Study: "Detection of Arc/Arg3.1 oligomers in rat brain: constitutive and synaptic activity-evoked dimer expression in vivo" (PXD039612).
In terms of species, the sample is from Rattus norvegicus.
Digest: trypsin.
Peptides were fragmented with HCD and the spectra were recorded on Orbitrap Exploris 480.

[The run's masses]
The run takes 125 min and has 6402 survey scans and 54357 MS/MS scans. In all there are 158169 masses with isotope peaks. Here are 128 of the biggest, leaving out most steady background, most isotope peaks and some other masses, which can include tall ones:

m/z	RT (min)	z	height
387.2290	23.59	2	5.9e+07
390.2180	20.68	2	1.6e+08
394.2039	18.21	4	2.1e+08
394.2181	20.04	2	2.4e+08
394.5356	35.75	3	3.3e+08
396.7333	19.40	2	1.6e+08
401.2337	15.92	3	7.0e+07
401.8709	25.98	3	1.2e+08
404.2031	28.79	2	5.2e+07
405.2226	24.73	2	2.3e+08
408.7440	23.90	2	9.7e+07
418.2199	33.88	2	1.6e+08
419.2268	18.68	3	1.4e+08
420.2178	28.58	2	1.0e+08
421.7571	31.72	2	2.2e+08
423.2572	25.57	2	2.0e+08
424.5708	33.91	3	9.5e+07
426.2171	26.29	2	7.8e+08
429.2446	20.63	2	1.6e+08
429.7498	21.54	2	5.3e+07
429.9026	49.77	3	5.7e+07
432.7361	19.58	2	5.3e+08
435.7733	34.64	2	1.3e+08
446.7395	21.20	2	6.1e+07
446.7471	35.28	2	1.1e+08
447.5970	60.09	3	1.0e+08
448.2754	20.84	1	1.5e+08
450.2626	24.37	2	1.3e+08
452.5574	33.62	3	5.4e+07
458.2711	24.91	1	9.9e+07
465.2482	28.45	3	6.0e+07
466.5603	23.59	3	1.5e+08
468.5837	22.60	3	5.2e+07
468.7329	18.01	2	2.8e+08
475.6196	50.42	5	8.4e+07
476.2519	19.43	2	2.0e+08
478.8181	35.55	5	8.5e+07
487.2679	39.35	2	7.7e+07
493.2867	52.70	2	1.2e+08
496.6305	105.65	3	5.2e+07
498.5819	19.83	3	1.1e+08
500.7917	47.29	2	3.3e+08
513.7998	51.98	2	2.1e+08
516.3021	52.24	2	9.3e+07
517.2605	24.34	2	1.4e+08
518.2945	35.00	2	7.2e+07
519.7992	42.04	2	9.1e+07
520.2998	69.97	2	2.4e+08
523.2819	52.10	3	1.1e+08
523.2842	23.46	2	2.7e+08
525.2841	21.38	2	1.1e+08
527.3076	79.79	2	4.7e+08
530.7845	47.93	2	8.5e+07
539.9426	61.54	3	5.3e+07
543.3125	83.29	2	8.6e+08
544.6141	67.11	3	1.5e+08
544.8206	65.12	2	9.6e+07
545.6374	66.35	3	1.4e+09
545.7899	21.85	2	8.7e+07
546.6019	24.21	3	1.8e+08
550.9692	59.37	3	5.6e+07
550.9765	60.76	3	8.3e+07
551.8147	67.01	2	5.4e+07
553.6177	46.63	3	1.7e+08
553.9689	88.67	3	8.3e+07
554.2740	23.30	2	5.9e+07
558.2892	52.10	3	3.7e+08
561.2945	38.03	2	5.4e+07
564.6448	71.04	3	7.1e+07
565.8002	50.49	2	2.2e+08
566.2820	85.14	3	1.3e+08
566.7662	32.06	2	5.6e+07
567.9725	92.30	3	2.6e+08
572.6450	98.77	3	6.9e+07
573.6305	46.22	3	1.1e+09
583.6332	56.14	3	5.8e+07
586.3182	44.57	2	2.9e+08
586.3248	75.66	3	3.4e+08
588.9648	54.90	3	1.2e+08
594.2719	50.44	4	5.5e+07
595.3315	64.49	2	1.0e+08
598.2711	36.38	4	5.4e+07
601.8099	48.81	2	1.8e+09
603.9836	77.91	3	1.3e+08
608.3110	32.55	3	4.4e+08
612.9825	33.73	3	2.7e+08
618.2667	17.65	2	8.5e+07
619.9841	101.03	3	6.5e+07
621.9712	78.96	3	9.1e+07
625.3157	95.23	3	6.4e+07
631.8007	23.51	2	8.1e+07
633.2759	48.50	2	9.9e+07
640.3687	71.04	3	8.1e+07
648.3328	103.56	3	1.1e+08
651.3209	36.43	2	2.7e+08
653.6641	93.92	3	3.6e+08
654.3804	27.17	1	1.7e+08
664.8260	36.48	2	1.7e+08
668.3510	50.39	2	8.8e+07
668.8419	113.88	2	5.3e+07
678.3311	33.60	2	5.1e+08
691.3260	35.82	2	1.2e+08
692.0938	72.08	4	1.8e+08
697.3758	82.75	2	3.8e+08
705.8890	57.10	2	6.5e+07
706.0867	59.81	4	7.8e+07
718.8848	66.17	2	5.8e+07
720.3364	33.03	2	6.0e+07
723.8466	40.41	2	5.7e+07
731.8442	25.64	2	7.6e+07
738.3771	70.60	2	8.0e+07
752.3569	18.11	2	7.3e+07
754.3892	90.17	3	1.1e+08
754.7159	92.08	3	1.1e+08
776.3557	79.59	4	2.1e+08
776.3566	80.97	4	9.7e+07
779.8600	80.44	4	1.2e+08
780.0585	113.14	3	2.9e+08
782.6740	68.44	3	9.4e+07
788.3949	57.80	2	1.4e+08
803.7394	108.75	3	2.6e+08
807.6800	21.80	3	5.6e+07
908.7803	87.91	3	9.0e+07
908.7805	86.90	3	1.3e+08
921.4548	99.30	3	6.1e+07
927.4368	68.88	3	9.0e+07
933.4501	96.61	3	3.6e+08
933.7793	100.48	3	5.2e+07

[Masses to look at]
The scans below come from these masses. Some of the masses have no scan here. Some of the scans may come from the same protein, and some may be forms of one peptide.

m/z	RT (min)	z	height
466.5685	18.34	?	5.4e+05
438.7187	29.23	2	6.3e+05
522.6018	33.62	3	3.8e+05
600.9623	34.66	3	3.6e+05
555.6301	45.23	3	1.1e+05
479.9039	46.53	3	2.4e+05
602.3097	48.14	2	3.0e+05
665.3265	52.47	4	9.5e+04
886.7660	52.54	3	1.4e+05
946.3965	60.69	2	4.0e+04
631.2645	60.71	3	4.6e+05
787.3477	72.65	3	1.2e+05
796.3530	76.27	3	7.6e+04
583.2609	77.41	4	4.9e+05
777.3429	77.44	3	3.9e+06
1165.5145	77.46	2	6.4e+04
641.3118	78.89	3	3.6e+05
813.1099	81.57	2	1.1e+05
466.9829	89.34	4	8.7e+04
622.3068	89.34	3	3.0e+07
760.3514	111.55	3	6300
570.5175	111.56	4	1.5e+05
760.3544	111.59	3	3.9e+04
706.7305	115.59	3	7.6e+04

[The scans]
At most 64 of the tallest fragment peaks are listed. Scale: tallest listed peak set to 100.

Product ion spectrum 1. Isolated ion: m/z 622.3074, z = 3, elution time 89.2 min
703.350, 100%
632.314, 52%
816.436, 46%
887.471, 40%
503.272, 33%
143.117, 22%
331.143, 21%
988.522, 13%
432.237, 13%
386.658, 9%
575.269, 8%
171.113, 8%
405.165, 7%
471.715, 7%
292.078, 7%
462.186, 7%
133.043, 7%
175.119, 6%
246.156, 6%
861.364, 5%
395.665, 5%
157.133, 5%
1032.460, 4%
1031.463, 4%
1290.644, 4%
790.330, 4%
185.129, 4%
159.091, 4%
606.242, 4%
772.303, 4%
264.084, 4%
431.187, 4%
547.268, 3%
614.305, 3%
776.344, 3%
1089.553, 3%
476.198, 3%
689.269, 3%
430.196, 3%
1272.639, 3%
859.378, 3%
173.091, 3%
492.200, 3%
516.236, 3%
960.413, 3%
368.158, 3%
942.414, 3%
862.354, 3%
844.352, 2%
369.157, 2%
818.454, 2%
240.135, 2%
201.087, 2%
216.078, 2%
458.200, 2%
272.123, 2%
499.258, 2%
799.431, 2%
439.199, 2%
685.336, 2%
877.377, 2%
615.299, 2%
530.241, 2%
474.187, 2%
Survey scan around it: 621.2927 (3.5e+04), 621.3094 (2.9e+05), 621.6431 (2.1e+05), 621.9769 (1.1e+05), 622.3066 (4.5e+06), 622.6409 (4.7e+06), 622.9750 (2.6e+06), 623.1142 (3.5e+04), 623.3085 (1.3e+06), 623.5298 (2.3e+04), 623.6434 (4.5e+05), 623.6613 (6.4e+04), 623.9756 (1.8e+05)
Fragment ions: y(1) +R = 175.12, y(2) +A = 246.16, y(3) +W = 432.24, y(4) +A = 503.27, y(5) +E = 632.31, y(6) +A = 703.35, y(7) +I = 816.44, y(8) +A = 887.47, y(9) +T = 988.52, y(12) +SNT = 1290.64, b(2) +AV = 171.11, b(3) +C[+57.0215] = 331.14, b(4) +M = 462.19, b(5) +L = 575.27, b(7) +SN = 776.34, y(5)-H2O = 614.31, y(6)-H2O = 685.34, y(12)-H2O = 1272.64, b(8)-H2O = 859.38, b(10)-H2O = 1031.46, a(2) = 143.12, AI-CO internal = 157.13, TA internal = 173.09, AI internal = 185.13, AE internal = 201.09, C[+57.0215]M-CO internal = 264.08, AEA internal = 272.12, C[+57.0215]M internal = 292.08, C[+57.0215]ML internal = 405.17, AEAW internal = 458.20, imm. C(cam) = 133.04, imm. W = 159.09, b(10)-H2O iso1 = 1032.46
Matches: {"AVC[+57.0215]MLSNTTAIAEAWAR": 0.99}
Source protein: Tubulin alpha-1A chain (Tuba1a, P68370) (or a close relative)

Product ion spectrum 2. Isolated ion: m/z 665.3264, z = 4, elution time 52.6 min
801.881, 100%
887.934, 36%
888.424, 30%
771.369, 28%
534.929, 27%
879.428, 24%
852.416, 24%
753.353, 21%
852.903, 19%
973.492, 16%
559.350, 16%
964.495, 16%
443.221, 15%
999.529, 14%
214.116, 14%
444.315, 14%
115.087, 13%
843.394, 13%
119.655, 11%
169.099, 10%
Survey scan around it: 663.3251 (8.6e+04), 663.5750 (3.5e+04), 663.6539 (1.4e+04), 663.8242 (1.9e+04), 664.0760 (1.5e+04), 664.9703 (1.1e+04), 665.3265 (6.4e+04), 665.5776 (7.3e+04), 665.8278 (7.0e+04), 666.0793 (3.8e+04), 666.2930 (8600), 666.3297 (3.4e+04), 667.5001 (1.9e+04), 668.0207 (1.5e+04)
Fragment ions: y(4) = 444.32, y(5) +D = 559.35, y(14)^2+ = 753.35, y(15)^2+ +P = 801.88, y(15)^3+ = 534.93, y(16)^2+ +T = 852.42, y(17)^2+ +A = 887.93, b(3) +AAA = 214.12, b(6) +ASA = 443.22, b(10) = 771.37, y(16)-H2O^2+ = 843.39, y(17)-NH3^2+ = 879.43, a(2) = 115.09
Matches: {"AAAASAAEAGIATPGTEGERDSDDALLK": 0.90}
Source protein: 26S proteasome non-ATPase regulatory subunit 4 (Psmd4, A6K2U1)

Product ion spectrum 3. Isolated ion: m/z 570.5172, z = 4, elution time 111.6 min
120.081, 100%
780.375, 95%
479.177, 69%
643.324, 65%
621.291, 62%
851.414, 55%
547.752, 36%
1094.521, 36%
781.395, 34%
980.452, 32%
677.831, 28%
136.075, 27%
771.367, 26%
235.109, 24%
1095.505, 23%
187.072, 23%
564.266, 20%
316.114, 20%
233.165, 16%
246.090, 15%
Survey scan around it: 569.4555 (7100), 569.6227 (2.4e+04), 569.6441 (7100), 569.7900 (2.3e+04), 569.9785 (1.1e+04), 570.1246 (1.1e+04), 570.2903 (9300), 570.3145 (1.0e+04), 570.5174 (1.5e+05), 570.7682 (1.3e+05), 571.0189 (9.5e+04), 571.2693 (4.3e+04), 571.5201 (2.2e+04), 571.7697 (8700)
Fragment ions: y(5) = 643.32, y(6) +H = 780.38, y(7) +A = 851.41, y(8) +E = 980.45, y(9) +N = 1094.52, y(9)^2+ = 547.75, y(10)^2+ +F = 621.29, y(11)^2+ +L = 677.83, b(2) +YA = 235.11, b(4) +ED = 479.18, GE internal = 187.07, AED internal = 316.11, imm. F = 120.08, imm. Y = 136.08
Matches: {"YAEDIFGELFNEAHSFSFR": 0.99}
Source protein: Actin-binding protein WASF1 (Wasf1, Q5BJU7)

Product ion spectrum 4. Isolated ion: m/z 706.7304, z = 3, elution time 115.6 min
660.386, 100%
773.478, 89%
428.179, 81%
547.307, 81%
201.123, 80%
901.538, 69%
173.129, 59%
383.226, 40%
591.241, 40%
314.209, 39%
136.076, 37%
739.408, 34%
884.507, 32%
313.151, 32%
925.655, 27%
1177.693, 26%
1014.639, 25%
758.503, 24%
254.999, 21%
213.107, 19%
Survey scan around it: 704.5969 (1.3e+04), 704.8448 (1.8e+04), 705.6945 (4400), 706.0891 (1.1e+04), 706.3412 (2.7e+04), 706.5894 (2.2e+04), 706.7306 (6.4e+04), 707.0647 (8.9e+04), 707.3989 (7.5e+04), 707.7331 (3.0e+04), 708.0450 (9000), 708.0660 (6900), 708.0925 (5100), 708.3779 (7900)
Fragment ions: y(5) = 547.31, y(6) +L = 660.39, y(7) +L = 773.48, y(8) +Q = 901.54, y(9) +I = 1014.64, y(10) +Y = 1177.69, b(2) +SL = 201.12, b(3) +L = 314.21, y(8)-NH3 = 884.51, b(4)-H2O = 383.23, a(2) = 173.13, PNT internal = 313.15, PNTD internal = 428.18, PNTDY internal = 591.24, imm. Y = 136.08
Matches: {"SLLSLPNTDYIQLLSEIAK": 0.90}
Source protein: Interferon-inducible double-stranded RNA-dependent protein kinase activator A (Prkra, Q4V8C7)

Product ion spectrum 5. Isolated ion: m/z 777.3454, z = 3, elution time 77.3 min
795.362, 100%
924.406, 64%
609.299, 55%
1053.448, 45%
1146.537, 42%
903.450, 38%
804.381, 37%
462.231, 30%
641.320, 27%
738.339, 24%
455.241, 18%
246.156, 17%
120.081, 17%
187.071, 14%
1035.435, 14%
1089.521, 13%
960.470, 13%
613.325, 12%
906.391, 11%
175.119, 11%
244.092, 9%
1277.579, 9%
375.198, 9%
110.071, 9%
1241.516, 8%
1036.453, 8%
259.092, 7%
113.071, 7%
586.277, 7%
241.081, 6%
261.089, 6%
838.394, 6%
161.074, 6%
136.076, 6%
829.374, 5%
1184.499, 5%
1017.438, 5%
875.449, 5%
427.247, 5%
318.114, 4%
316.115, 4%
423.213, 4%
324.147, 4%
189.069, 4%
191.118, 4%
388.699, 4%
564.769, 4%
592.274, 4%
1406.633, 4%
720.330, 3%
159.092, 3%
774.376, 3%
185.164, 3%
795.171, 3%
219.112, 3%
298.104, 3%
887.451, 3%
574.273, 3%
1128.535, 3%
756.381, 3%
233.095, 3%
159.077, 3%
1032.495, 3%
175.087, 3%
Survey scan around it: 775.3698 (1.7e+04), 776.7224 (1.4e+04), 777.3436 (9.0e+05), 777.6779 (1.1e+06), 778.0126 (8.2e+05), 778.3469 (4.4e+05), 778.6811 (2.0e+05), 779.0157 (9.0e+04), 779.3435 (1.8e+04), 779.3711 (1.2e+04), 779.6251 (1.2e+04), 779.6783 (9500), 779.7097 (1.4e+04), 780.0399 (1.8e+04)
Fragment ions: y(1) +R = 175.12, y(2) +A = 246.16, y(3) +E = 375.20, y(4) +S = 462.23, y(5) +F = 609.30, y(6) +E = 738.34, y(7) +G = 795.36, y(8) +E = 924.41, y(9) +E = 1053.45, y(10) +M = 1184.50, y(11) +G = 1241.52, b(2) +AF = 219.11, b(4) +VH = 455.24, b(5) +W = 641.32, b(6) +Y = 804.38, b(7) +V = 903.45, b(8) +G = 960.47, b(9) +E = 1089.52, b(10) +G = 1146.54, b(11) +M = 1277.58, b(12) +E = 1406.63, y(5)-NH3 = 592.27, y(6)-H2O = 720.33, y(8)-H2O = 906.39, y(9)-H2O = 1035.44, b(10)-H2O = 1128.54, b(10)-H2O^2+ = 564.77, a(2) = 191.12, a(4) = 427.25, a(5) = 613.33, GE-CO internal = 159.08, GM-CO internal = 161.07, GE internal = 187.07, GM internal = 189.07, ME-CO internal = 233.10, EE-H2O internal = 241.08, GEG internal = 244.09, EE internal = 259.09, ME internal = 261.09, EEG-H2O internal = 298.10, EEG internal = 316.12, EGM internal = 318.11, HW internal = 324.15, VHW internal = 423.21, VHWY internal = 586.28, imm. H = 110.07, imm. F = 120.08, imm. Y = 136.08, imm. W = 159.09
Matches: {"AFVHWYVGEGMEEGEFSEAR": 0.99}
Source protein: Tubulin alpha-1A chain (Tuba1a, P68370) (or a close relative)

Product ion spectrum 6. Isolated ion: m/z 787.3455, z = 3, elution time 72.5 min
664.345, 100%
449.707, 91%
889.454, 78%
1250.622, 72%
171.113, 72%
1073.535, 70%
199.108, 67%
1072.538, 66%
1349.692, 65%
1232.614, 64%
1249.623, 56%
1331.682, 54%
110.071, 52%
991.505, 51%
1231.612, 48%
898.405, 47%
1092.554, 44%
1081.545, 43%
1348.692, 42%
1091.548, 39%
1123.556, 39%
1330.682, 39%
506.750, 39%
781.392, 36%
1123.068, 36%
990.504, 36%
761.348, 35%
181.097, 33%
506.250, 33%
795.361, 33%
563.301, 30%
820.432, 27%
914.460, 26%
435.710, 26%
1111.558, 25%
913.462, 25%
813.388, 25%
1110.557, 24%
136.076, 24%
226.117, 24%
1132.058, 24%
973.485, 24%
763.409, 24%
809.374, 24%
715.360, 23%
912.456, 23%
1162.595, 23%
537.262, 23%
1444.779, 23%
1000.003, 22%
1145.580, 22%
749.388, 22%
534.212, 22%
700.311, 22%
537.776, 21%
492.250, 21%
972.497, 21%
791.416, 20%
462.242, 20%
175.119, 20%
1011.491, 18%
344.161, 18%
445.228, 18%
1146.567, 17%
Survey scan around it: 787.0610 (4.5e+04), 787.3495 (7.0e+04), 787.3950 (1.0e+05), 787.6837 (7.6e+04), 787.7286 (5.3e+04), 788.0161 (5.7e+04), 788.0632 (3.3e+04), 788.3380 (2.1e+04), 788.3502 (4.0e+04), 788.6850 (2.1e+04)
Fragment ions: none
Matches: unidentified

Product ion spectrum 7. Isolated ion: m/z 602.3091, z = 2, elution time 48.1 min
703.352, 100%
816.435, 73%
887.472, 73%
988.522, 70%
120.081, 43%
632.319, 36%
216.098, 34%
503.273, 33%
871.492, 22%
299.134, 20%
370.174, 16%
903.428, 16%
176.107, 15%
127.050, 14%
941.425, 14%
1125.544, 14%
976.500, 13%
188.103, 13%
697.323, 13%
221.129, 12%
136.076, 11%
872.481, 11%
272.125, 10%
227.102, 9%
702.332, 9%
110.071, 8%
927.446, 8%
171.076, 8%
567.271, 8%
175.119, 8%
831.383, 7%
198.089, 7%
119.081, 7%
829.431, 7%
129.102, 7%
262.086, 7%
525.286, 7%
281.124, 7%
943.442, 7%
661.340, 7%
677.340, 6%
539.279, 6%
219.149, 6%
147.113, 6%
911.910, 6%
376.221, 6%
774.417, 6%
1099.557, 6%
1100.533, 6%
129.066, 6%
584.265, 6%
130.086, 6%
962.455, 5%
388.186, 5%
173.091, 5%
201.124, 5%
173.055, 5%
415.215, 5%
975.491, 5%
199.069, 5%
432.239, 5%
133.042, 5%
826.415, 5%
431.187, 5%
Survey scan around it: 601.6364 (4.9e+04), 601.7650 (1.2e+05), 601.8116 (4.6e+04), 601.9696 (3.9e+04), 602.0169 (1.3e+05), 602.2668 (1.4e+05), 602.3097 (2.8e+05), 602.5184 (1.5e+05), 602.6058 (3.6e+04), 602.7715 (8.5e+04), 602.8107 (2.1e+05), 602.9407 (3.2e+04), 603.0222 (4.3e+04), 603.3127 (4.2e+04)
Against scan 1, this peptide measures about 661.30 Da lighter. Recurring here: that scan's y(1), y(3), y(4), y(5), y(6), y(7), y(8) and y(9).
Fragment ions: y(1) +R = 175.12, y(3) +WA = 432.24, y(4) +A = 503.27, y(5) +E = 632.32, y(6) +A = 703.35, y(7) +I = 816.44, y(8) +A = 887.47, y(9) +T = 988.52, b(2) +NT = 216.10, b(4) +TA = 388.19, y(3)-NH3 = 415.22, b(2)-H2O = 198.09, b(2)-NH3 = 199.07, b(3)-H2O = 299.13, b(4)-H2O = 370.17, b(9)-NH3 = 941.43, a(2) = 188.10, TA internal = 173.09, AEA internal = 272.13
Matches: {"NTTAIAEAWAR": 0.99}
Source protein: Tubulin alpha-1A chain (Tuba1a, P68370) (or a close relative)

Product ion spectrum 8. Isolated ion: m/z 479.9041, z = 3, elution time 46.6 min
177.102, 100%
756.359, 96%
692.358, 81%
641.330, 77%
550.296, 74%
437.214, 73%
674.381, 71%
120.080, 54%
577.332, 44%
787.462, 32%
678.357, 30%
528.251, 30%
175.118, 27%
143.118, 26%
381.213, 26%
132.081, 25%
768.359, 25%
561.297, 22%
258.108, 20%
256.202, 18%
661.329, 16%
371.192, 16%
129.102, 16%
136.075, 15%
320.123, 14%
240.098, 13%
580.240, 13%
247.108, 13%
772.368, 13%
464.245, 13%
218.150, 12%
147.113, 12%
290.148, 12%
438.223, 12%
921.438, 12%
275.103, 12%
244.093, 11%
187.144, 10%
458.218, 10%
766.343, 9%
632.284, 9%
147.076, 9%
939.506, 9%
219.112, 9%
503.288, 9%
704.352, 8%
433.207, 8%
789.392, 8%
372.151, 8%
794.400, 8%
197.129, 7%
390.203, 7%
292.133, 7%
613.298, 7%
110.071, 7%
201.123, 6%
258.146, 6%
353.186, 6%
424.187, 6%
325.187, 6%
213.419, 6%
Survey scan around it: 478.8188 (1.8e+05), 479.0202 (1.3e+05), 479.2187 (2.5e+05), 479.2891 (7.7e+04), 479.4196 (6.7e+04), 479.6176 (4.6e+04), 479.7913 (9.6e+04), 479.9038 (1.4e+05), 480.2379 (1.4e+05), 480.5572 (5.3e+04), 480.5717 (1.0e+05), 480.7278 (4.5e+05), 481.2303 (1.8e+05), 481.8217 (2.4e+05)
Fragment ions: y(1) +R = 175.12, y(2) +D = 290.15, y(3) +F = 437.21, y(3)^2+ = 219.11, y(4) +L = 550.30, y(5) +Q = 678.36, y(7) +DQ = 921.44, b(6) = 632.28, y(5)-NH3 = 661.33, y(6)-NH3 = 789.39, b(3)-H2O = 258.11, b(4)-H2O = 371.19, a(2) = 147.08, QDQ internal = 372.15, imm. F = 120.08
Matches: {"SSTIQDQQLFDR": 0.99}
Source protein: Actin-binding protein WASF1 (Wasf1, Q5BJU7)

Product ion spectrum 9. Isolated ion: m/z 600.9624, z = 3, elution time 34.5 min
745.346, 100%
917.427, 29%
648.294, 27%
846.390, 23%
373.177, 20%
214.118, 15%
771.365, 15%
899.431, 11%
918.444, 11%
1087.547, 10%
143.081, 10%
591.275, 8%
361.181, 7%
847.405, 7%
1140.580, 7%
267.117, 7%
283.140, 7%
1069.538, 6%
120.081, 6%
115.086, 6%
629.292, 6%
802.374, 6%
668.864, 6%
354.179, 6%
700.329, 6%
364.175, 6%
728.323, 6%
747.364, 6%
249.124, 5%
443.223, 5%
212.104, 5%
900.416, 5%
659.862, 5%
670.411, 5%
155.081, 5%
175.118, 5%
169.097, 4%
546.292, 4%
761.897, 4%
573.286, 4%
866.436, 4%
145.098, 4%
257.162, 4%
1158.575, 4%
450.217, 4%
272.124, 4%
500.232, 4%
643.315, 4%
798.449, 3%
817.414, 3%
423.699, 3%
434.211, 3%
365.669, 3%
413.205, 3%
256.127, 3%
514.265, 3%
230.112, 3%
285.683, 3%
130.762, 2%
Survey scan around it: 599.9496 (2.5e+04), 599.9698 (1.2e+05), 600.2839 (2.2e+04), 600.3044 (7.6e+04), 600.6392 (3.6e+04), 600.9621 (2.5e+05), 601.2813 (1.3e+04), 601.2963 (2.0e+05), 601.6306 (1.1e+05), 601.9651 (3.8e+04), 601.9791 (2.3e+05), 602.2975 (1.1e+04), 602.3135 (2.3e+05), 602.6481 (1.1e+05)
Relative to scan 2, this peptide measures about 857.41 Da lighter. Recurring here: scan 2's b(3), b(6) and b(10). Shifted by that mass, divided by the ion's charge: that scan's y(15)^2+ to 373.18 (y(7)^2+ here), y(16)^2+ to 423.70 (y(8)^2+ here).
Fragment ions: y(1) +R = 175.12, y(3) +GE = 361.18, y(5) +TE = 591.28, y(6) +G = 648.29, y(7) +P = 745.35, y(7)^2+ = 373.18, y(8) +T = 846.39, y(8)^2+ = 423.70, y(9) +A = 917.43, y(11) +GI = 1087.55, y(12) +A = 1158.58, b(2) +AA = 143.08, b(3) +A = 214.12, b(6) +ASA = 443.22, b(7) +A = 514.27, b(8) +E = 643.32, b(10) +AG = 771.37, y(7)-NH3 = 728.32, y(7)-H2O^2+ = 364.18, y(9)-H2O = 899.43, y(9)-NH3 = 900.42, y(9)-H2O^2+ = 450.22, y(11)-H2O = 1069.54, y(12)-H2O = 1140.58, b(5)-H2O = 354.18, b(11)-H2O = 866.44, a(2) = 115.09, PG internal = 155.08, AAS-H2O internal = 212.10, AAS internal = 230.11, TPG internal = 256.13, AAE internal = 272.12
Matches: {"AAAASAAEAGIATPGTEGER": 0.99}
Source protein: 26S proteasome non-ATPase regulatory subunit 4 (Psmd4, A6K2U1)

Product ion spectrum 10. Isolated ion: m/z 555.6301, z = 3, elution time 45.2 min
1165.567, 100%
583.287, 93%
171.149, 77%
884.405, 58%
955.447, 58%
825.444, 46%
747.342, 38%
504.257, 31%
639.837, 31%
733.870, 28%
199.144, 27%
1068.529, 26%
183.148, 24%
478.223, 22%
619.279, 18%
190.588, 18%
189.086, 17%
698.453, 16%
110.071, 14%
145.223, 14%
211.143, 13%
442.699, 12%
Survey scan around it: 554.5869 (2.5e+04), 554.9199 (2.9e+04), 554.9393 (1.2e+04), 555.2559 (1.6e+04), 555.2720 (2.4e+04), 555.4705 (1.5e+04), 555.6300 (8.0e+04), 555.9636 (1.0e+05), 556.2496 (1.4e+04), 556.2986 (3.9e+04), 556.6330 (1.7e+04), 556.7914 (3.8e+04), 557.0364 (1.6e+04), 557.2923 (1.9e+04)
Fragment ions: none
Matches: unknown

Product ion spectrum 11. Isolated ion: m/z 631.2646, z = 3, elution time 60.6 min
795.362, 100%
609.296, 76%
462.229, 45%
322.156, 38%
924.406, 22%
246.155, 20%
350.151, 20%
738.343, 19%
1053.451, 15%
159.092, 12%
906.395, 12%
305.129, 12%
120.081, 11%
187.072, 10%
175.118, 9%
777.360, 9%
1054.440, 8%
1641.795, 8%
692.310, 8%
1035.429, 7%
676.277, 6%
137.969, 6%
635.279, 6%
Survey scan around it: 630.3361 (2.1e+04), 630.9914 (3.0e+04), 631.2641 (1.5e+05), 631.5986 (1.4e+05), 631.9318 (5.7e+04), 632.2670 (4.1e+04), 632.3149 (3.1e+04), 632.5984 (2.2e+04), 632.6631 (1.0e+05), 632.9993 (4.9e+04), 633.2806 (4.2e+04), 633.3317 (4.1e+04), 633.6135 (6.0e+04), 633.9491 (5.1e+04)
Relative to scan 5, this peptide measures about 438.24 Da lighter. Recurring here: that scan's y(1), y(2), y(4), y(5), y(6), y(7), y(8) and y(9).
Fragment ions: y(1) +R = 175.12, y(2) +A = 246.16, y(4) +SE = 462.23, y(5) +F = 609.30, y(6) +E = 738.34, y(7) +G = 795.36, y(8) +E = 924.41, y(9) +E = 1053.45, b(2) +WY = 350.15, b(5) +VGE = 635.28, b(6) +G = 692.31, y(7)-H2O = 777.36, y(8)-H2O = 906.40, y(9)-H2O = 1035.43, a(2) = 322.16, GE internal = 187.07, imm. F = 120.08, imm. W = 159.09
Matches: {"WYVGEGM[+15.9949]EEGEFSEAR": 0.99}
Source protein: Tubulin alpha-1A chain (Tuba1a, P68370) (or a close relative)

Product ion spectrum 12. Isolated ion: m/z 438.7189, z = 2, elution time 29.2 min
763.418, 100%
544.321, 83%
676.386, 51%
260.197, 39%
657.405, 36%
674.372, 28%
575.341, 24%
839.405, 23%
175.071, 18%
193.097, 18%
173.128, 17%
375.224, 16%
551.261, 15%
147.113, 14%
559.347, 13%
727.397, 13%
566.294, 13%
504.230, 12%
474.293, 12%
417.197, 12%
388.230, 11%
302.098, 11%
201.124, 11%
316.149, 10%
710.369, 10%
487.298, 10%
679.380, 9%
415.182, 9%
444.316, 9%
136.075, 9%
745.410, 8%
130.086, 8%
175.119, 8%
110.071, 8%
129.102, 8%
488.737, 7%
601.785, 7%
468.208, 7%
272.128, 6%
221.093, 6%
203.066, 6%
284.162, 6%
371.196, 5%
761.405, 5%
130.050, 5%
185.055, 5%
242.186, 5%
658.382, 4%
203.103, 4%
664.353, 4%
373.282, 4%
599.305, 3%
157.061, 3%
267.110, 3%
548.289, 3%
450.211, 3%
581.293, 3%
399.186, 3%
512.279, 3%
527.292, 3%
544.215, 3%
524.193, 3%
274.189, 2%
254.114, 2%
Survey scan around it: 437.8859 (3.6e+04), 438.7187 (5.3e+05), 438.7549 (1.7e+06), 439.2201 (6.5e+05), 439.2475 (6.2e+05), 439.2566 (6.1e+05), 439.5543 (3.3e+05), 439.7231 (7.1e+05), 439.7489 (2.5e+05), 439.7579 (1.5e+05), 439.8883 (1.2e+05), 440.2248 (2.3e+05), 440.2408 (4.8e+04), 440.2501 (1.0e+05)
Fragment ions: y(1) +K = 147.11, y(2) +L = 260.20, y(3) +L = 373.28, y(4) +A = 444.32, y(5) +D = 559.35, y(6) +D = 674.37, y(7) +S = 761.41, b(2) +DS = 203.07, y(1)-H2O = 129.10, y(1)-NH3 = 130.09, y(2)-H2O = 242.19, b(2)-H2O = 185.06, a(2) = 175.07
Matches: {"DSDDALLK": 0.99}
Source protein: 26S proteasome non-ATPase regulatory subunit 4 (Psmd4, A6K2U1)
Likely also present: GYIGVVNR, 2+, precursor 439.25. Ions: y(1) = 175.12, b(2) = 221.09, y(3) = 388.23, y(4) = 487.30, y(5) = 544.32, y(6) = 657.41

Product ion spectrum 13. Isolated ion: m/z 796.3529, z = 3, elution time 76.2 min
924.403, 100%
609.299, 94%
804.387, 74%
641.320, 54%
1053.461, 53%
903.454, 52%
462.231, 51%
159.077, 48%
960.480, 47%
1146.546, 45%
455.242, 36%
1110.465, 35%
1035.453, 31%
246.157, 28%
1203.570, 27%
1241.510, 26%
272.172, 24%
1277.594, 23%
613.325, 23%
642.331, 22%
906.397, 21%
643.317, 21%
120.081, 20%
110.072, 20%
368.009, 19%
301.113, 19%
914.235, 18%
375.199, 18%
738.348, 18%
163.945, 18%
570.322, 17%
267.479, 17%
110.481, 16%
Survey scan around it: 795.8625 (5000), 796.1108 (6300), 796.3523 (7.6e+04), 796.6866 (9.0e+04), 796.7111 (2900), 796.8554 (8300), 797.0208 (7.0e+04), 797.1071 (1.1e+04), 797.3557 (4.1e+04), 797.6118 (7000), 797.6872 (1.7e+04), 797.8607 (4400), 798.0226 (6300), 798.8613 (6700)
Relative to scan 5, the neutral mass is about 57.02 Da heavier. Shared peaks include scan 5's y(2), y(3), y(4), y(5), y(6), y(8), y(9) and y(11). Moved by the same mass: scan 5's b(9) to 1146.55, b(10) to 1203.57.
Fragment ions: y(2) +AR = 246.16, y(3) +E = 375.20, y(4) +S = 462.23, y(5) +F = 609.30, y(6) +E = 738.35, y(8) +EG = 924.40, y(9) +E = 1053.46, y(11) +GM = 1241.51, y(17)^2+ = 1035.45, b(4) = 455.24, b(5) +W = 641.32, b(6) +Y = 804.39, b(7) +V = 903.45, b(8) +G = 960.48, b(9) +E[+57.0215] = 1146.55, b(10) +G = 1203.57, y(8)-H2O = 906.40, a(5) = 613.33, GE[+57.0215]G internal = 301.11, imm. H = 110.07, imm. F = 120.08
Matches: {"AFVHWYVGE[+57.0215]GMEEGEFSEAR": 0.60, "AFVHWYVGEGME[+57.0215]EGEFSEAR": 0.15}
Same sequence; the site is what is uncertain.
Source protein: Tubulin alpha-1A chain (Tuba1a, P68370) (or a close relative), if the peptide is right

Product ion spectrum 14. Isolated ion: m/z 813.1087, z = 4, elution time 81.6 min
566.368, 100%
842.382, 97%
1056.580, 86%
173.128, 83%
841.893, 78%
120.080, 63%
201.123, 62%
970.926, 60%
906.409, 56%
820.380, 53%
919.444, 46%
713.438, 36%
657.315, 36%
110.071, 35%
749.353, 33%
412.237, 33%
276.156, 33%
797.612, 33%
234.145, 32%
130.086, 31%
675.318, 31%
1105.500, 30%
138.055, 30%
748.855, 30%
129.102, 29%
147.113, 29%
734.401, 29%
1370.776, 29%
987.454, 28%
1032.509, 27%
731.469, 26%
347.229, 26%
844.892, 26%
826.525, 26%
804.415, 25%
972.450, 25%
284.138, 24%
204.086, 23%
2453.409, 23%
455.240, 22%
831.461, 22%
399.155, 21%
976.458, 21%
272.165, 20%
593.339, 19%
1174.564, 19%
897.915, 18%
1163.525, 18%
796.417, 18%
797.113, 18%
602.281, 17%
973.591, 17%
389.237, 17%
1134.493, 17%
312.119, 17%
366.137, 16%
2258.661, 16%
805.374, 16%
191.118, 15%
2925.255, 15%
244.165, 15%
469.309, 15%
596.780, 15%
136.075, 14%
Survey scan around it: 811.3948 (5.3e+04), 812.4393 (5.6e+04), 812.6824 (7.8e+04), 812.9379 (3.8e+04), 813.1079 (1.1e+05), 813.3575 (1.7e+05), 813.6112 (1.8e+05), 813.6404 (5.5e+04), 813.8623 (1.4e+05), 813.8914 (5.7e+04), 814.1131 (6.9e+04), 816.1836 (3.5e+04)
Fragment ions: y(1) +K = 147.11, y(2) +E = 276.16, y(3) +L = 389.24, y(8) = 906.41, y(12)^2+ = 675.32, y(13)^2+ +F = 748.86, y(15)^2+ +GE = 841.89, y(17)^2+ +EE = 970.93, b(4) = 455.24, b(5) +W[+15.9949] = 657.32, b(6) +Y = 820.38, b(7) +V = 919.44, b(8) +G = 976.46, b(9) +E = 1105.50, y(1)-H2O = 129.10, y(1)-NH3 = 130.09, a(2) = 191.12, precursor-CH4SO^4+ = 797.11, imm. H = 110.07, imm. F = 120.08, imm. Y = 136.08, y(13)^2+ iso1 = 749.35
Matches: {"AFVHW[+15.9949]YVGEGM[+15.9949]EEGEFSEAREDMAALEK": 0.75}
Source protein: Tubulin alpha-1A chain (Tuba1a, P68370) (or a close relative), if the peptide is right

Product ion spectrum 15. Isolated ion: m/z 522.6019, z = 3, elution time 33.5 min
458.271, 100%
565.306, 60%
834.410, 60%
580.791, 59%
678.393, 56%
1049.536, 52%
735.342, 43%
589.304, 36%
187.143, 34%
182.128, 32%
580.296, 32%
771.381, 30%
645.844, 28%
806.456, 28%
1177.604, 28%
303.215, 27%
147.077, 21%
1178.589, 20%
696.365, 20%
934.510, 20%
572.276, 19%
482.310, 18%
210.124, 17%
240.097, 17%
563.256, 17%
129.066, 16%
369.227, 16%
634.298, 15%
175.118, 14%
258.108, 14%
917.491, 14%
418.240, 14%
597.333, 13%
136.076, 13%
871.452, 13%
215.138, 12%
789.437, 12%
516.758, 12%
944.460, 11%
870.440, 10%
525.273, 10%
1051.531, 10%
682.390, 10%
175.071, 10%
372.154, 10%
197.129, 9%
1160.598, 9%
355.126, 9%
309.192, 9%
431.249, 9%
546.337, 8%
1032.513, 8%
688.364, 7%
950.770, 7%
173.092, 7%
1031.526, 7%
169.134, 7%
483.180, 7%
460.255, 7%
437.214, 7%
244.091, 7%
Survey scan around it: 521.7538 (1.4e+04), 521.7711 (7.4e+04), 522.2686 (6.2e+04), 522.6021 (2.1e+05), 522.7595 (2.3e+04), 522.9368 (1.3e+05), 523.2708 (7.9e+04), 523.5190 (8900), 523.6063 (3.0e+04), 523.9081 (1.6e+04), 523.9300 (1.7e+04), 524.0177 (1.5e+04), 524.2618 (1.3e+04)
Relative to scan 8, the neutral mass is about 128.09 Da heavier. Moved by the same mass: that scan's y(1) to 303.22 (y(2) here), y(2) to 418.24 (y(3) here), y(3) to 565.31 (y(4) here), y(4) to 678.39 (y(5) here), y(5) to 806.46 (y(6) here).
Fragment ions: y(2) +RK = 303.22, y(3) +D = 418.24, y(4) +F = 565.31, y(5) +L = 678.39, y(6) +Q = 806.46, y(7) +Q = 934.51, y(8) +D = 1049.54, y(8)^2+ = 525.27, y(9) +Q = 1177.60, y(9)^2+ = 589.30, y(10)^2+ +I = 645.84, y(11)^2+ +T = 696.37, b(2) +SS = 175.07, y(6)-NH3 = 789.44, y(7)-NH3 = 917.49, y(8)-H2O = 1031.53, y(8)-NH3 = 1032.51, y(8)-NH3^2+ = 516.76, y(9)-H2O^2+ = 580.30, y(9)-NH3^2+ = 580.79, b(3)-H2O = 258.11, a(2) = 147.08, TI-CO internal = 187.14, TI-H2O internal = 197.13, TI internal = 215.14, QD internal = 244.09, QDQ internal = 372.15
Matches: {"SSTIQDQQLFDRK": 0.99}
Source protein: Actin-binding protein WASF1 (Wasf1, Q5BJU7)

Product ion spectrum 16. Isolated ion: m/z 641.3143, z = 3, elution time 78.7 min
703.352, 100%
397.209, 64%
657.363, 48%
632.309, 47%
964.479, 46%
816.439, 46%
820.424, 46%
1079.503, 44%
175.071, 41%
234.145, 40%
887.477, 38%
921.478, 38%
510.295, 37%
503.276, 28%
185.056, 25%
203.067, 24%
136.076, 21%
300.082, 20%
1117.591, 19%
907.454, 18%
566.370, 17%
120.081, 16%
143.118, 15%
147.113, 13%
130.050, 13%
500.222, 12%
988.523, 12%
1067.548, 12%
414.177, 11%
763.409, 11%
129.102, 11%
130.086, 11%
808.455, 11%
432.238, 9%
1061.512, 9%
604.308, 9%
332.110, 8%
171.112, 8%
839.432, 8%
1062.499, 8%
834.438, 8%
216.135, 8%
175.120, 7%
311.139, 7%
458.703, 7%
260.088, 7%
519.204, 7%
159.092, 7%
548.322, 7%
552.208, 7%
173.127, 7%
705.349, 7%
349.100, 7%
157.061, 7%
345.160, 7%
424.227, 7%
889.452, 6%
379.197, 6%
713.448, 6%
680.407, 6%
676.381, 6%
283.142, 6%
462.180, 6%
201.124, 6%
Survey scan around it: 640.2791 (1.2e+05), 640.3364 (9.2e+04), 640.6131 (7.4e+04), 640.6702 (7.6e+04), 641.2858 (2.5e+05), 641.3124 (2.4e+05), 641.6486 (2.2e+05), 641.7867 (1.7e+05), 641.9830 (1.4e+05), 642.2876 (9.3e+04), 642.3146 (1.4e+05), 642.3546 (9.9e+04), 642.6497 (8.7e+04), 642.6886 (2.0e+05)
Against scan 1, this peptide measures about 57.02 Da heavier. Recurring here: that scan's y(1), y(3), y(4), y(5), y(6), y(7), y(8) and y(9). Moved by the same mass: scan 1's b(4) to 519.20.
Fragment ions: y(1) +R = 175.12, y(3) +WA = 432.24, y(4) +A = 503.28, y(5) +E = 632.31, y(6) +A = 703.35, y(7) +I = 816.44, y(8) +A = 887.48, y(9) +T = 988.52, b(2) +AV = 171.11, b(4) +C[+57.0215]M[+57.0215] = 519.20, a(2) = 143.12, imm. W = 159.09
Matches: {"AVC[+57.0215]M[+57.0215]LSNTTAIAEAWAR": 0.55, "[+57.0215]-AVC[+57.0215]MLSNTTAIAEAWAR": 0.20}
Same sequence; the site is what is uncertain.
Source protein: Tubulin alpha-1A chain (Tuba1a, P68370) (or a close relative), if the peptide is right

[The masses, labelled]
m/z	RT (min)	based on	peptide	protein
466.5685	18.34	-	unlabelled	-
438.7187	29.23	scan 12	DSDDALLK	Psmd4
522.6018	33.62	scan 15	SSTIQDQQLFDRK	Wasf1
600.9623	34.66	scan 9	AAAASAAEAGIATPGTEGER	Psmd4
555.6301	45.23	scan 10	unlabelled	-
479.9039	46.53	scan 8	SSTIQDQQLFDR	Wasf1
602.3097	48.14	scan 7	NTTAIAEAWAR	Tuba1a (or a close relative)
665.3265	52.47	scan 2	AAAASAAEAGIATPGTEGERDSDDALLK	Psmd4
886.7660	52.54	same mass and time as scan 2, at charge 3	AAAASAAEAGIATPGTEGERDSDDALLK	Psmd4
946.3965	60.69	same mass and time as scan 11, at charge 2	WYVGEGM[+15.9949]EEGEFSEAR	Tuba1a (or a close relative)
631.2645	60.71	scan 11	WYVGEGM[+15.9949]EEGEFSEAR	Tuba1a (or a close relative)
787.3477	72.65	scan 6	unlabelled	-
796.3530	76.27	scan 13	AFVHWYVGE[+57.0215]GMEEGEFSEAR (uncertain)	Tuba1a (or a close relative), if the peptide is right
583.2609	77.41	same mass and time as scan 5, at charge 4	AFVHWYVGEGMEEGEFSEAR	Tuba1a (or a close relative)
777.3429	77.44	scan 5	AFVHWYVGEGMEEGEFSEAR	Tuba1a (or a close relative)
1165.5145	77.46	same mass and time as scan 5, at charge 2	AFVHWYVGEGMEEGEFSEAR	Tuba1a (or a close relative)
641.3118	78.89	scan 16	AVC[+57.0215]M[+57.0215]LSNTTAIAEAWAR (uncertain)	Tuba1a (or a close relative), if the peptide is right
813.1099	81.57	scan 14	AFVHW[+15.9949]YVGEGM[+15.9949]EEGEFSEAREDMAALEK (uncertain)	Tuba1a (or a close relative), if the peptide is right
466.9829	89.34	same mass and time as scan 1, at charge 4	AVC[+57.0215]MLSNTTAIAEAWAR	Tuba1a (or a close relative)
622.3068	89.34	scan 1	AVC[+57.0215]MLSNTTAIAEAWAR	Tuba1a (or a close relative)
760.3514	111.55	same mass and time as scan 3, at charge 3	YAEDIFGELFNEAHSFSFR	Wasf1
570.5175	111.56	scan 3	YAEDIFGELFNEAHSFSFR	Wasf1
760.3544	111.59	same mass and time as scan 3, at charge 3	YAEDIFGELFNEAHSFSFR	Wasf1
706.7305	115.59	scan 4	SLLSLPNTDYIQLLSEIAK	Prkra

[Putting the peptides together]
- Scans 1, 5, 7 and 11: 4 peptides of Tubulin alpha-1A chain (Tuba1a, P68370). These scans cover residues 374-390 and 403-422 of its 451 residues. Each could also come from a close relative. Scans 13, 14 and 16 may belong here too.
- Scans 2, 9 and 12: 3 peptides of 26S proteasome non-ATPase regulatory subunit 4 (Psmd4, A6K2U1). These scans cover residues 238-265 of its 380 residues.
- Scans 3, 8 and 15: 3 peptides of Actin-binding protein WASF1 (Wasf1, Q5BJU7). These scans cover residues 47-65 and 103-115 of its 559 residues.